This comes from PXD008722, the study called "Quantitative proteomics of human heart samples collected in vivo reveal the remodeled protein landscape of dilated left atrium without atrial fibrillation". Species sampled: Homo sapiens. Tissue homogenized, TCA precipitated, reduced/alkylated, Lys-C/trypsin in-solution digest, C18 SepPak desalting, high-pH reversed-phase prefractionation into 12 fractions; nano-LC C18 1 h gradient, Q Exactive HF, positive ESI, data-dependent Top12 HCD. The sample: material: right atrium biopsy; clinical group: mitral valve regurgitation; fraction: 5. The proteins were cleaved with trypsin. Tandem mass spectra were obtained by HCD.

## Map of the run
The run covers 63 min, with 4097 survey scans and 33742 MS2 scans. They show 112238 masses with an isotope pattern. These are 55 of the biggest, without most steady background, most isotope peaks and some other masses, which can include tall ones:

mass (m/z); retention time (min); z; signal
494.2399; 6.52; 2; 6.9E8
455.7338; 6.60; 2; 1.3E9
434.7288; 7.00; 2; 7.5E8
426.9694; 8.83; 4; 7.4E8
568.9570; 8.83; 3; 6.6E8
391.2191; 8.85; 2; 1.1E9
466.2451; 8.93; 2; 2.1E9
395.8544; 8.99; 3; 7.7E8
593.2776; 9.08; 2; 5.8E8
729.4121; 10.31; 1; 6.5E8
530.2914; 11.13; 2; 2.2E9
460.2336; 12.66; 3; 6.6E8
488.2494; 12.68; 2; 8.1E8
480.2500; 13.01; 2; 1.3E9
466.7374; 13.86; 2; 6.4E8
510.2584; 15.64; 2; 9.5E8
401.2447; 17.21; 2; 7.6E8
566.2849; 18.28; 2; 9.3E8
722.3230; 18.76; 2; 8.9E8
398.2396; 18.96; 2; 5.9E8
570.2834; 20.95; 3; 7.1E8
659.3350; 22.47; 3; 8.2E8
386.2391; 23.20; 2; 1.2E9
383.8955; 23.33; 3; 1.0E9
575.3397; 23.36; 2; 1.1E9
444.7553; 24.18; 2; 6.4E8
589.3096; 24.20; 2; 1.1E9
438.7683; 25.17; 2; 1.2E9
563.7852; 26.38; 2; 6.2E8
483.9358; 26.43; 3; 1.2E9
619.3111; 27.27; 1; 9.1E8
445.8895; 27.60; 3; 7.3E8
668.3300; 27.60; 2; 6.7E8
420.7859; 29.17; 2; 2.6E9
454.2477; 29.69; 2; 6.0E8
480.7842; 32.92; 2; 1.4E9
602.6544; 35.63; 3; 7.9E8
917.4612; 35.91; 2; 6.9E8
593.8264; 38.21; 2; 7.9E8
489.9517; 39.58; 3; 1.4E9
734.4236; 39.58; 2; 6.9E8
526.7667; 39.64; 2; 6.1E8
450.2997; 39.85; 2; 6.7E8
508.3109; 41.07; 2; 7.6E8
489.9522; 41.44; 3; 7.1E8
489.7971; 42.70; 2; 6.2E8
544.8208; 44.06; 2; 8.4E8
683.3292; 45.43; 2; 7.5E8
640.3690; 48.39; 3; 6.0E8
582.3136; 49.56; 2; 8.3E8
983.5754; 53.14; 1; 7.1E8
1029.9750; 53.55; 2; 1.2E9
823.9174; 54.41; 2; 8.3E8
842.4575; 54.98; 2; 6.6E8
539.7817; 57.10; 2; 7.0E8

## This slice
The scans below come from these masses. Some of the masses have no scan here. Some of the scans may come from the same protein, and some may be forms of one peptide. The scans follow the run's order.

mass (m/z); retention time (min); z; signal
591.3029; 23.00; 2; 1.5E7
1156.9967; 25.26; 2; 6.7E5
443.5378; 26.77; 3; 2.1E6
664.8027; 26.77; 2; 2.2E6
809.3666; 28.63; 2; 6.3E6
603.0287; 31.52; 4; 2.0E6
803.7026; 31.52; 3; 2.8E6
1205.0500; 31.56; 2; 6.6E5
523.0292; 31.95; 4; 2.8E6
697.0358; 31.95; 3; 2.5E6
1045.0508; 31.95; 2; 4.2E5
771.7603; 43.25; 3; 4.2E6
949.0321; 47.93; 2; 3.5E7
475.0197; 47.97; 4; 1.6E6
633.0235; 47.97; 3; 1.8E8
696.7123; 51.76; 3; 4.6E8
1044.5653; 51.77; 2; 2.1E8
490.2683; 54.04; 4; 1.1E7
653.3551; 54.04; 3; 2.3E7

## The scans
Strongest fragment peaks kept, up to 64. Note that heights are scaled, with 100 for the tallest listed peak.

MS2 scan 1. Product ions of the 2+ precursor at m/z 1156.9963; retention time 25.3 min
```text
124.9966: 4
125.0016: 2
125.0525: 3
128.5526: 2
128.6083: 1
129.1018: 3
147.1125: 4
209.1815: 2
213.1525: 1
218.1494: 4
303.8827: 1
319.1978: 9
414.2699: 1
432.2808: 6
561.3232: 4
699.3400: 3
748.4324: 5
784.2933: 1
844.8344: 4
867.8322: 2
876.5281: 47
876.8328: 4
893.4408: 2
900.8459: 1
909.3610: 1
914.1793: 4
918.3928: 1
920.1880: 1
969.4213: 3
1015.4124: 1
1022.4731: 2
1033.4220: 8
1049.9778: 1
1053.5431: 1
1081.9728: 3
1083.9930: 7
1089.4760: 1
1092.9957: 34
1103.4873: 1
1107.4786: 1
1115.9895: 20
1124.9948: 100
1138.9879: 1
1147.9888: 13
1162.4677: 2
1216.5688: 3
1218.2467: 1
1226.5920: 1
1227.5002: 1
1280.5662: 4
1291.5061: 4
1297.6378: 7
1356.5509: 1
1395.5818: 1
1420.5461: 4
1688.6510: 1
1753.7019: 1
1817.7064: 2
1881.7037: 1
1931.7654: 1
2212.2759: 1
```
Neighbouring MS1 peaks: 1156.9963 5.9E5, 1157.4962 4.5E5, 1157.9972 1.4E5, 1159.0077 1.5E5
Call: EM[Oxidation]NERLEDEEEM[Oxidation]NAELTAK
ID confidence: 99%
Protein: Myosin-6 (MYH6, P13533) (or a close relative)
Peak identities: 129.10 y1-H2O+, 147.11 y1+, 218.15 y2+, 319.20 y3+, 414.27 y4-H2O+, 432.28 y4+, 561.32 y5+, 784.29 b12++, 867.83 b14-H2O++, 876.83 b14++, 893.44 y8+, 918.39 b7+, 969.42 b8-CH4SO+, 1015.41 b8-H2O+, 1022.47 y9+, 1033.42 b8+, 1124.99 prec-CH4SO++, 1147.99 prec-H2O++, 1162.47 b9+, 1216.57 y11-CH4SO+, 1227.50 b10-CH4SO+, 1280.57 y11+, 1291.51 b10+, 1356.55 b11-CH4SO+, 1395.58 y12+, 1420.55 b11+, 1817.71 b15-CH4SO+, 1881.70 b15+

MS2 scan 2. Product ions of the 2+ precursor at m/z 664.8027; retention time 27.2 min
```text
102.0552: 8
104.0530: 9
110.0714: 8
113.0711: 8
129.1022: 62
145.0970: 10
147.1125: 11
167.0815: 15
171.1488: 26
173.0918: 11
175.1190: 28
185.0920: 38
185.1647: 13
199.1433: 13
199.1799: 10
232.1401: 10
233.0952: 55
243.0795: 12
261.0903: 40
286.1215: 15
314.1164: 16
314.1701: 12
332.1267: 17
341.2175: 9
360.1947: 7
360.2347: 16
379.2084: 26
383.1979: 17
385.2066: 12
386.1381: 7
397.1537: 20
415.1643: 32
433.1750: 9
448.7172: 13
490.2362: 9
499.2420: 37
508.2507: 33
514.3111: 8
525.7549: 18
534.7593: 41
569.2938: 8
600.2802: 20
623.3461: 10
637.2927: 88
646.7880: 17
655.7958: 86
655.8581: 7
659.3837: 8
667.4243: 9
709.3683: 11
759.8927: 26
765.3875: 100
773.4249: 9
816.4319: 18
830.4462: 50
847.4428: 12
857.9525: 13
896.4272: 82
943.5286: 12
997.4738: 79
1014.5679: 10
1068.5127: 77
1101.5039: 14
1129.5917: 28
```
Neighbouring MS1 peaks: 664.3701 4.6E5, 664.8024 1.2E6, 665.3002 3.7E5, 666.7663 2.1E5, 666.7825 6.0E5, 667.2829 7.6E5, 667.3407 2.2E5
Call: EMATMKEEFGR
ID confidence: 99%
Protein: Myosin-6 (MYH6, P13533)
Peak identities: 102.06 a1+, 104.05 immonium M, 145.10 int AT-CO, 173.09 int AT, 175.12 y1+, 232.14 y2+, 233.10 a2+, 243.08 b2-H2O+, 261.09 b2+, 314.12 b3-H2O+, 332.13 b3+, 379.21 y3+, 383.20 y6++, 415.16 b4-H2O+, 433.18 b4+, 448.72 y7++, 490.24 y4-H2O+, 499.24 y8++, 508.25 y4+, 525.75 y9-H2O++, 534.76 y9++, 600.28 y10++, 637.29 y5+, 655.80 prec-H2O++, 765.39 y6+, 896.43 y7+, 997.47 y8+, 1068.51 y9+

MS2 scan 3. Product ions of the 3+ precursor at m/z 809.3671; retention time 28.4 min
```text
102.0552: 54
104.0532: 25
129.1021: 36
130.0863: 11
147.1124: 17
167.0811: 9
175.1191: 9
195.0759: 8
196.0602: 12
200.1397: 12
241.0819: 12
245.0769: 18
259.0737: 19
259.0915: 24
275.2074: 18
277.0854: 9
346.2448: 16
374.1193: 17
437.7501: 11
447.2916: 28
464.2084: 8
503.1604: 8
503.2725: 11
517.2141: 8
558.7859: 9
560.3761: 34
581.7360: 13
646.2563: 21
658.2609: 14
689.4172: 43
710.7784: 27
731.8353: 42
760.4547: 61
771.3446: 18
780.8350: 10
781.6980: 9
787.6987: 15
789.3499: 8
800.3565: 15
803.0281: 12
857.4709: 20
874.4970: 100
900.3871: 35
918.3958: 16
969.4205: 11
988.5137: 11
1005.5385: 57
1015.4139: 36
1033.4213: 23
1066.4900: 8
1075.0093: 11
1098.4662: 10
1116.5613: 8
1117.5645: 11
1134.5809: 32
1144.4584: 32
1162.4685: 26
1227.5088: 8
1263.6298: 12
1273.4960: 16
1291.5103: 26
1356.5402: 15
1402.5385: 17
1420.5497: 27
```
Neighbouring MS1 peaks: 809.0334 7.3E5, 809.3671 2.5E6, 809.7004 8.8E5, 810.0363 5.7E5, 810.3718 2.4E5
Call: EM[Oxidation]NERLEDEEEMNAELTAKK at M+1
ID confidence: 99%
Protein: Myosin-6 (MYH6, P13533) (or a close relative)
Peak identities: 102.06 a1+, 104.05 immonium M, 129.10 y1-H2O+, 130.09 y1-NH3+, 147.11 y1+, 200.14 int AK, 241.08 int EE-H2O, 245.08 int ED, 259.07 b2-H2O+, 259.09 int EE, 275.21 y2+, 277.09 b2+, 346.24 y3+, 374.12 int EDE, 437.75 y8++, 447.29 y4+, 503.16 int EDEE, 503.27 y9++, 517.21 b8++, 558.79 y10-H2O++, 560.38 y5+, 581.74 b9++, 646.26 b10++, 658.26 b5-H2O+, 689.42 y6+, 710.78 b11++, 760.45 y7+, 771.34 b6-H2O+, 787.70 prec-CH4SO+++, 789.35 b6+, 803.03 prec-H2O+++, 857.47 y8-NH3+, 874.50 y8+, 900.39 b7-H2O+, 918.40 b7+, 969.42 b8-CH4SO+, 988.51 y9-NH3+, 1005.54 y9+, 1015.41 b8-H2O+, 1033.42 b8+, 1066.49 y18-NH3++, 1075.01 y18++, 1098.47 b9-CH4SO+, 1116.56 y10-H2O+, 1117.56 y10-H2O+ 13C, 1134.58 y10+, 1144.46 b9-H2O+, 1162.47 b9+, 1227.51 b10-CH4SO+, 1263.63 y11+, 1273.50 b10-H2O+, 1291.51 b10+, 1402.54 b11-H2O+, 1420.55 b11+

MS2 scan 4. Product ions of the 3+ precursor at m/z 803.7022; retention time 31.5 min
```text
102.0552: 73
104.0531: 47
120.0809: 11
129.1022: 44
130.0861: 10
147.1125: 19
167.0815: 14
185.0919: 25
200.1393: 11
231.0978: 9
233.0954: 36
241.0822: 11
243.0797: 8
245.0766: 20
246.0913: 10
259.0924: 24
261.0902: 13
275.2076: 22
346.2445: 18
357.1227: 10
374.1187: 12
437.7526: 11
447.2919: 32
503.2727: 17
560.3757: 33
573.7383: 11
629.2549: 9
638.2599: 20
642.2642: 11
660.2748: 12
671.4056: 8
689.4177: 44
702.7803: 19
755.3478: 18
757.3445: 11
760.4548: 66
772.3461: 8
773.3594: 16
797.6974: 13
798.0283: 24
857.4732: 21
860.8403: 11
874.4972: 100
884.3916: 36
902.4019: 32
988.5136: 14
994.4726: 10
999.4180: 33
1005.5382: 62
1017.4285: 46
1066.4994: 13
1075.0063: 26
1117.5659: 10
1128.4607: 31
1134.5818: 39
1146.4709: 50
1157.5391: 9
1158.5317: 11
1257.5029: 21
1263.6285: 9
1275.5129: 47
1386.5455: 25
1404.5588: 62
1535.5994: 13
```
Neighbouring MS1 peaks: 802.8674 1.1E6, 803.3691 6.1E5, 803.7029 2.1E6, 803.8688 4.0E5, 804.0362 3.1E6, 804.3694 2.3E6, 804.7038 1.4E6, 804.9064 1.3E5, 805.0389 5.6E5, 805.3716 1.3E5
Call: EMNERLEDEEEMNAELTAKK
ID confidence: 99%
Protein: Myosin-6 (MYH6, P13533) (or a close relative)
Peak identities: 102.06 a1+, 104.05 immonium M, 129.10 y1-H2O+, 130.09 y1-NH3+, 147.11 y1+, 200.14 int AK, 231.10 int EE-CO, 233.10 a2+, 241.08 int EE-H2O, 243.08 b2-H2O+, 245.08 int ED, 246.09 int MN, 259.09 int EE, 261.09 b2+, 275.21 y2+, 346.24 y3+, 357.12 b3-H2O+, 374.12 int EDE, 437.75 y8++, 447.29 y4+, 503.27 y9++, 560.38 y5+, 573.74 b9++, 629.25 b10-H2O++, 638.26 b10++, 642.26 b5-H2O+, 660.27 b5+, 671.41 y6-H2O+, 689.42 y6+, 702.78 b11++, 755.35 b6-H2O+, 760.45 y7+, 773.36 b6+, 797.70 prec-H2O+++, 798.03 prec-NH3+++, 857.47 y8-NH3+, 860.84 b14++, 874.50 y8+, 884.39 b7-H2O+, 902.40 b7+, 988.51 y9-NH3+, 999.42 b8-H2O+, 1005.54 y9+, 1017.43 b8+, 1066.50 y18-NH3++, 1075.01 y18++, 1128.46 b9-H2O+, 1134.58 y10+, 1146.47 b9+, 1257.50 b10-H2O+, 1263.63 y11+, 1275.51 b10+, 1386.55 b11-H2O+, 1404.56 b11+, 1535.60 b12+

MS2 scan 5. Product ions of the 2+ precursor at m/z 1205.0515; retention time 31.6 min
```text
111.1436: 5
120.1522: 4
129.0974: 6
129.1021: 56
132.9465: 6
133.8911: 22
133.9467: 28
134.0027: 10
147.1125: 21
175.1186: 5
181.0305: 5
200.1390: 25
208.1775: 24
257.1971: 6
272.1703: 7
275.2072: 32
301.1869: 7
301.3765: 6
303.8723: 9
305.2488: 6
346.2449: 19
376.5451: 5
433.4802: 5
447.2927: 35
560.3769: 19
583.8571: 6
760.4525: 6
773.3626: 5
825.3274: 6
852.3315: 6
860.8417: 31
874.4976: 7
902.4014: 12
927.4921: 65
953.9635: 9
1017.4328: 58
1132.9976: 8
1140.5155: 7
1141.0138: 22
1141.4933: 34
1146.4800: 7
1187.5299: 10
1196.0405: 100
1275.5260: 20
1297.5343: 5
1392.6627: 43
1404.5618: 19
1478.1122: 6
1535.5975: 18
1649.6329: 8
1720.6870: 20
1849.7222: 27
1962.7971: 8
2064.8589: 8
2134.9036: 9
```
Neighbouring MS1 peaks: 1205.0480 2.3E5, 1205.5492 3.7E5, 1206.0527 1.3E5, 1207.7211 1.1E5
Same neutral mass as scan 4, at another charge and at about the same time. Shared peaks include scan 4's b14++, y1+, y2+, y3+, y4+, y5+, y7+ and y8+.
Call: EMNERLEDEEEMNAELTAKK
ID confidence: 99%
Protein: Myosin-6 (MYH6, P13533) (or a close relative)
Peak identities: 129.10 y1-H2O+, 147.11 y1+, 200.14 int AK, 257.20 y2-H2O+, 275.21 y2+, 301.19 int TAK, 346.24 y3+, 447.29 y4+, 560.38 y5+, 760.45 y7+, 773.36 b6+, 825.33 b13++, 852.33 b14-NH3++, 860.84 b14++, 874.50 y8+, 902.40 b7+, 1017.43 b8+, 1140.52 y19++, 1146.48 b9+, 1196.04 prec-H2O++, 1275.53 b10+, 1392.66 y12+, 1404.56 b11+, 1535.60 b12+, 1649.63 b13+, 1720.69 b14+, 1849.72 b15+, 1962.80 b16+, 2134.90 b18+

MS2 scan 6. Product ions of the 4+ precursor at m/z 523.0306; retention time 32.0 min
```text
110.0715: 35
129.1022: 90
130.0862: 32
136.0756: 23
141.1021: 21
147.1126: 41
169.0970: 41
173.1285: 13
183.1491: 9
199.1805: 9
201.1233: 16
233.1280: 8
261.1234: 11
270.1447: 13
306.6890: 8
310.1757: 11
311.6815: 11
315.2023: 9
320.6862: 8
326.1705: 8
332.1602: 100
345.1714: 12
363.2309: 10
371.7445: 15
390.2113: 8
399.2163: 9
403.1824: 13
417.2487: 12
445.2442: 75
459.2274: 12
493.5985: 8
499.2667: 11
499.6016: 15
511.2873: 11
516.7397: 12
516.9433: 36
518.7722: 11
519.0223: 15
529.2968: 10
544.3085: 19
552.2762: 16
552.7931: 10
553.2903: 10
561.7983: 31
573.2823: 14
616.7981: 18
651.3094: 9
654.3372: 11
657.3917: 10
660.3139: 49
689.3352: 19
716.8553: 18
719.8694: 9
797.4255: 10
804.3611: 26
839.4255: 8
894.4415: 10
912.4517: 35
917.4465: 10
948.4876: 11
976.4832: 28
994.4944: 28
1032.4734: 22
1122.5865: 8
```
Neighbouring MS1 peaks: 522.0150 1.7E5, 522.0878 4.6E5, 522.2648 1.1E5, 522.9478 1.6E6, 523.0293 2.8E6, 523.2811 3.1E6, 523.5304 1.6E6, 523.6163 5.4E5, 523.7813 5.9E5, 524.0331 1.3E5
Call: KGTEKLLSSLDIDHNQYK
ID confidence: 99%
Protein: Myosin-6 (MYH6, P13533)
Peak identities: 110.07 immonium H, 129.10 y1-H2O+, 130.09 y1-NH3+, 136.08 immonium Y, 147.11 y1+, 169.10 b2-NH3+, 270.14 b3-NH3+, 310.18 y2+, 320.69 b6-NH3++, 345.17 y5++, 403.18 int SSLD, 459.23 y7++, 516.74 y8++, 518.77 prec-NH3++++, 519.02 prec-NH3++++ 13C, 544.31 b5+, 552.28 y4+, 573.28 y9++, 616.80 y10++, 651.31 y11-H2O++, 654.34 y17+++, 657.39 b6+, 660.31 y11++, 689.34 y5+, 716.86 y12++, 804.36 y6+, 917.45 y7+, 1032.47 y8+

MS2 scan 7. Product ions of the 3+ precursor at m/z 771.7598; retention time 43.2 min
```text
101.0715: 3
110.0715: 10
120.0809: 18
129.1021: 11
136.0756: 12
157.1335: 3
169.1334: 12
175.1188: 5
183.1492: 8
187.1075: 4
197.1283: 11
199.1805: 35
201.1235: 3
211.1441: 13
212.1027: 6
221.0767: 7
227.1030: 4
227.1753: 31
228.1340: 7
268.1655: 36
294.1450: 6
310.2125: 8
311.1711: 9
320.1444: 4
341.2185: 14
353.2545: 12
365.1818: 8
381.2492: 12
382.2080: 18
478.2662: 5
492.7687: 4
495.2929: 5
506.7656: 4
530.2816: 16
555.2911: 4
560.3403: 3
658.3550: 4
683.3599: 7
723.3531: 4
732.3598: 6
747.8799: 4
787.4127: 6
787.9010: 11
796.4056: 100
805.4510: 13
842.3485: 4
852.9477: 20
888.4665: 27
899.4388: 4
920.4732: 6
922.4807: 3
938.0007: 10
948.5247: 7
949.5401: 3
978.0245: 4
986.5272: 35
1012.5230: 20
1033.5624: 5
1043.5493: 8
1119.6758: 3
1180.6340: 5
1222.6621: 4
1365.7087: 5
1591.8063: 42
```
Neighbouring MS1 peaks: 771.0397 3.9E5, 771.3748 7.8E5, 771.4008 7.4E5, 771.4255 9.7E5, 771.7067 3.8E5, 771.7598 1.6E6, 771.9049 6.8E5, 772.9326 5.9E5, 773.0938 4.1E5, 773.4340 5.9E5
Call: ILNPVAIPEGQFIDSRKGTEK at M+1
ID confidence: 99%
Protein: Myosin-6 (MYH6, P13533)
Peak identities: 101.07 immonium Q, 120.08 immonium F, 129.10 y1-H2O+, 169.13 int PV-CO, 183.15 int IP-CO, 197.13 int PV, 199.18 a2+, 211.14 int IP, 212.10 int NP, 227.10 int PE, 227.18 b2+, 228.13 int LN, 268.17 int PVA, 311.17 int NPV, 341.22 b3+, 381.25 int PVAI, 382.21 int NPVA, 683.36 y12++, 747.88 y13++, 796.41 y14++, 805.45 y7+, 852.95 y15++, 888.47 y16++, 920.47 y8+, 938.00 y17++, 986.53 y18++, 1033.56 y9+, 1043.55 y19++, 1180.63 y10+, 1365.71 y12+, 1591.81 y14+

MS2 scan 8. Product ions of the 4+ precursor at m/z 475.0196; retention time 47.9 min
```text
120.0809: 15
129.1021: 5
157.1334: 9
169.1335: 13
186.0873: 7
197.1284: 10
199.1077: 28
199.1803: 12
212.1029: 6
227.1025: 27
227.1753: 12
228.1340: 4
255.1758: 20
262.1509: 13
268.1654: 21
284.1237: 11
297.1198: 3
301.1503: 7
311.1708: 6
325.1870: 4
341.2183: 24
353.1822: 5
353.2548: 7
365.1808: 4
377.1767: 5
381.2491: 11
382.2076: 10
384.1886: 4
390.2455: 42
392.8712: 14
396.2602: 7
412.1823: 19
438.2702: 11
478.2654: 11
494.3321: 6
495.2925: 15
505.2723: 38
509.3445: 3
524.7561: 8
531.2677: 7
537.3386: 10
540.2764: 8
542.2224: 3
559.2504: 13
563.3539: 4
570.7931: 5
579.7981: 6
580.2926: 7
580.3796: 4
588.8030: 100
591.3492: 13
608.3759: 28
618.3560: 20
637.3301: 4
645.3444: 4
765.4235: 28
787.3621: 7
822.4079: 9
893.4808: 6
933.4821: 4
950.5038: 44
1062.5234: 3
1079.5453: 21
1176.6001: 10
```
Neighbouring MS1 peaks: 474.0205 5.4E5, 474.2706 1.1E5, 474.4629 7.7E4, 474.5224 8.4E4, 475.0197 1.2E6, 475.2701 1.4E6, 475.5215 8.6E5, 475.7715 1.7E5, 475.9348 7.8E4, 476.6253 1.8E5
Call: ILNPVAIPEGQFIDSRK
ID confidence: 99%
Protein: Myosin-6 (MYH6, P13533)
Peak identities: 120.08 immonium F, 129.10 y1-H2O+, 169.13 int PV-CO, 186.09 int GQ, 197.13 int PV, 199.11 int PE-CO, 199.18 a2+, 212.10 int NP, 227.10 int PE, 227.18 b2+, 228.13 int LN, 268.17 int PVA, 284.12 int PEG, 311.17 int NPV, 325.19 int LNP, 341.22 b3+, 381.25 int PVAI, 382.21 int NPVA, 390.25 y3+, 392.87 y10+++, 412.18 int PEGQ, 438.27 b4+, 505.27 y4+, 509.34 a5+, 531.27 y9-H2O++, 537.34 b5+, 540.28 y9++, 559.25 int PEGQF, 579.80 y10-H2O++, 580.29 y10-NH3++, 580.38 a6+, 588.80 y10++, 591.35 b6-NH3+, 608.38 b6+, 618.36 y5+, 645.34 y11++, 765.42 y6+, 893.48 y7+, 933.48 y8-NH3+, 950.50 y8+, 1062.52 y9-NH3+, 1079.55 y9+, 1176.60 y10+

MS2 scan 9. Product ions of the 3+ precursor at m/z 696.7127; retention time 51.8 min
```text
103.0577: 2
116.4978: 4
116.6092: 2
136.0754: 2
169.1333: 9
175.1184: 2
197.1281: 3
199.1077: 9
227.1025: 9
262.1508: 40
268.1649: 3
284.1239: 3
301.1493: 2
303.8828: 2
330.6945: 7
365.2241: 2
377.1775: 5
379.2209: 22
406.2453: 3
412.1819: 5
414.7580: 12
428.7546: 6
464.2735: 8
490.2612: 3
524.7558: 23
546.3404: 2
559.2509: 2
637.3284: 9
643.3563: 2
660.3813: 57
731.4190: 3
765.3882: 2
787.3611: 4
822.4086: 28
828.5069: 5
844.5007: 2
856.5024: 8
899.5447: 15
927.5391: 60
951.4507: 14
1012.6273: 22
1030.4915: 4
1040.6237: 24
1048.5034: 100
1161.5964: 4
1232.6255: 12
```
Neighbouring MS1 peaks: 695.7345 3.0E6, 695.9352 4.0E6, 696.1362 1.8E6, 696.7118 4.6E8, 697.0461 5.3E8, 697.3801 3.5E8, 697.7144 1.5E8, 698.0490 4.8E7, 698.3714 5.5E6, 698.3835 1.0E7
Call: YRILNPVAIPEGQFIDSR
ID confidence: 99%
Protein: Myosin-6 (MYH6, P13533)
Peak identities: 136.08 immonium Y, 169.13 int PV-CO, 175.12 y1+, 197.13 int PV, 199.11 int PE-CO, 227.10 int PE, 262.15 y2+, 268.16 int PVA, 284.12 int PEG, 330.69 b5++, 377.18 y3+, 379.22 b6++, 412.18 int PEGQ, 428.75 b7++, 464.27 b8++, 490.26 y4+, 524.76 y9++, 546.34 b4+, 559.25 int PEGQF, 637.33 y5+, 643.36 b5-NH3+, 660.38 b5+, 765.39 y6+, 822.41 y7+, 828.51 a7+, 856.50 b7+, 899.54 a8+, 927.54 b8+, 951.45 y8+, 1012.63 a9+, 1030.49 y9-H2O+, 1040.62 b9+, 1048.50 y9+, 1161.60 y10+, 1232.63 y11+

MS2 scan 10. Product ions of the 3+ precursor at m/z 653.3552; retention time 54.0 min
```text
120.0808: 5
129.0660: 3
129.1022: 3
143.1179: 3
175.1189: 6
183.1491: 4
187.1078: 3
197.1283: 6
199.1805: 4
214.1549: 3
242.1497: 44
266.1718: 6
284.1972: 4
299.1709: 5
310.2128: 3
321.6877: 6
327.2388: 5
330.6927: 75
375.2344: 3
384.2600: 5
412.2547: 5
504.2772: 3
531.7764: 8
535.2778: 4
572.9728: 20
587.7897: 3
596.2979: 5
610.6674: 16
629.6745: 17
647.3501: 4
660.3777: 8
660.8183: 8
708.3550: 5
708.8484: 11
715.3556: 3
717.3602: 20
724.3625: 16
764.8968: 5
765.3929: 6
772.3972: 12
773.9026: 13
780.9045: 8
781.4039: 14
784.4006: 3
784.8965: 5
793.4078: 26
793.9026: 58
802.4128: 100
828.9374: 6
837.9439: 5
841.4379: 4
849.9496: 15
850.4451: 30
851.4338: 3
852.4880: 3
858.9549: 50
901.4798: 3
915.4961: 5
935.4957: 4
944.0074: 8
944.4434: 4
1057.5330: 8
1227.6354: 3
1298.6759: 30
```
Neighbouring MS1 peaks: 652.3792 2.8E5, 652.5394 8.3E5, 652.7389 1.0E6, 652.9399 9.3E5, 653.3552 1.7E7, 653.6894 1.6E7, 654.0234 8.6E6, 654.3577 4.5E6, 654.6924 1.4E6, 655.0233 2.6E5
Call: AGLLGLLEEMRDERLSR
ID confidence: 99%
Protein: Myosin-6 (MYH6, P13533) (or a close relative)
Peak identities: 129.07 b2+, 175.12 y1+, 214.15 a3+, 242.15 b3+, 266.17 y4++, 284.20 int GLL, 321.69 y5-H2O++, 330.69 y5++, 375.23 y3+, 384.26 a5+, 412.25 b5+, 531.78 y8++, 572.97 y14+++, 587.79 y9-NH3++, 596.30 y9++, 610.67 y15+++, 629.67 y16+++, 647.35 prec-H2O+++, 660.38 y5+, 660.82 y10++, 708.36 y11-H2O++, 708.85 y11-NH3++, 717.36 y11++, 764.90 y12-H2O++, 765.39 y12-NH3++, 773.90 y12++, 793.41 y13-H2O++, 793.90 y13-NH3++, 802.41 y13++, 849.95 y14-H2O++, 850.45 y14-NH3++, 858.95 y14++, 915.50 y15++, 935.50 y16-NH3++, 944.01 y16++, 1298.68 b12+

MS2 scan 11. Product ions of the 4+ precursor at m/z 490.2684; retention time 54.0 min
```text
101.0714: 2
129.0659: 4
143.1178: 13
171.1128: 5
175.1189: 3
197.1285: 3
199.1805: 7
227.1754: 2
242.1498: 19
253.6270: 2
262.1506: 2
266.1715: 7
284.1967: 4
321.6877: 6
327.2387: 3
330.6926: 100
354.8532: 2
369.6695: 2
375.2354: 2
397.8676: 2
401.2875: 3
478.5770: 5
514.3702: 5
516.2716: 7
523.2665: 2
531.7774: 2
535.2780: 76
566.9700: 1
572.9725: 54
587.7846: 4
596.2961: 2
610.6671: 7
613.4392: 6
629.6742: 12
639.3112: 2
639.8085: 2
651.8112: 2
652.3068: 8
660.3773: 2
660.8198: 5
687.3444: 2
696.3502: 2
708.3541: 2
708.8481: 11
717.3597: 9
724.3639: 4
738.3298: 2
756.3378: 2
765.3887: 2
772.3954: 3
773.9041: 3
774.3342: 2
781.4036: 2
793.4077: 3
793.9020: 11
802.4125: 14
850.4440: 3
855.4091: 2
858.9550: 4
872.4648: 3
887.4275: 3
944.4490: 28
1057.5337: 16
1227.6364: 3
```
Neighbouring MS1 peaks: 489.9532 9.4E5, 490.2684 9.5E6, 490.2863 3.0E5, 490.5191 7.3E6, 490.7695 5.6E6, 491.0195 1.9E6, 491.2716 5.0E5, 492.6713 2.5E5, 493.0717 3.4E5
Same neutral mass as scan 10, in a different charge state and at about the same time. Recurring here: scan 10's y10++, y11++, y12++, y13++, y14++, y14+++, y15+++ and y16+++.
Call: AGLLGLLEEMRDERLSR
ID confidence: 99%
Protein: Myosin-6 (MYH6, P13533) (or a close relative)
Peak identities: 101.07 a2+, 129.07 b2+, 143.12 int GL-CO, 171.11 int GL, 175.12 y1+, 199.18 int LL-CO, 227.18 int LL, 242.15 b3+, 262.15 y2+, 266.17 y4++, 284.20 int GLL, 321.69 y5-H2O++, 330.69 y5++, 354.85 y8+++, 375.24 y3+, 397.87 y9+++, 478.58 y11+++, 516.27 y12+++, 523.27 y8-NH3++, 531.78 y8++, 535.28 y13+++, 572.97 y14+++, 587.78 y9-NH3++, 596.30 y9++, 610.67 y15+++, 629.67 y16+++, 651.81 y10-H2O++, 652.31 y10-NH3++, 660.38 y5+, 660.82 y10++, 708.35 y11-H2O++, 708.85 y11-NH3++, 717.36 y11++, 765.39 y12-NH3++, 773.90 y12++, 793.41 y13-H2O++, 793.90 y13-NH3++, 802.41 y13++, 850.44 y14-NH3++, 858.96 y14++
Probably mixed in: RHPDYSVVLLLR/3 at m/z 489.95, with 401.29 y3+, 514.37 y4+, 613.44 y5+, 756.34 b6+, 855.41 b7+

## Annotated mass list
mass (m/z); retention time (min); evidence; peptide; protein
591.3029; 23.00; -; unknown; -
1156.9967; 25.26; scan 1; EM[Oxidation]NERLEDEEEM[Oxidation]NAELTAK; MYH6 (or a close relative)
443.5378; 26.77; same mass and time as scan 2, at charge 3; EMATMKEEFGR; MYH6
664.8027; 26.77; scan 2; EMATMKEEFGR; MYH6
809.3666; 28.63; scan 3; EM[Oxidation]NERLEDEEEMNAELTAKK at M+1; MYH6 (or a close relative)
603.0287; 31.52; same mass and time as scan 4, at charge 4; EMNERLEDEEEMNAELTAKK; MYH6 (or a close relative)
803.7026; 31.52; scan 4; EMNERLEDEEEMNAELTAKK; MYH6 (or a close relative)
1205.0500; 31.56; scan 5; EMNERLEDEEEMNAELTAKK; MYH6 (or a close relative)
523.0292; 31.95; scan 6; KGTEKLLSSLDIDHNQYK; MYH6
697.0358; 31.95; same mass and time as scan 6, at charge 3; KGTEKLLSSLDIDHNQYK; MYH6
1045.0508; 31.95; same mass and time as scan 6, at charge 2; KGTEKLLSSLDIDHNQYK; MYH6
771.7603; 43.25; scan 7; ILNPVAIPEGQFIDSRKGTEK at M+1; MYH6
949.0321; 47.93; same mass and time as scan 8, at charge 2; ILNPVAIPEGQFIDSRK; MYH6
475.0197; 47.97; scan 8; ILNPVAIPEGQFIDSRK; MYH6
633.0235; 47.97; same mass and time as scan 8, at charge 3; ILNPVAIPEGQFIDSRK; MYH6
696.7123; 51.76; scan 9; YRILNPVAIPEGQFIDSR; MYH6
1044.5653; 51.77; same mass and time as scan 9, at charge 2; YRILNPVAIPEGQFIDSR; MYH6
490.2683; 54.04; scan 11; AGLLGLLEEMRDERLSR; MYH6 (or a close relative)
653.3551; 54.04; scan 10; AGLLGLLEEMRDERLSR; MYH6 (or a close relative)

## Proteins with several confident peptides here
- Scans 1, 2, 3, 4, 5, 6, 7, 8, 9, 10 and 11: 8 peptides of Myosin-6 (MYH6, P13533). These scans cover residues 724-759, 769-785, 850-860 and 923-942 of its 1939 residues. 3 of the peptides could also come from a close relative.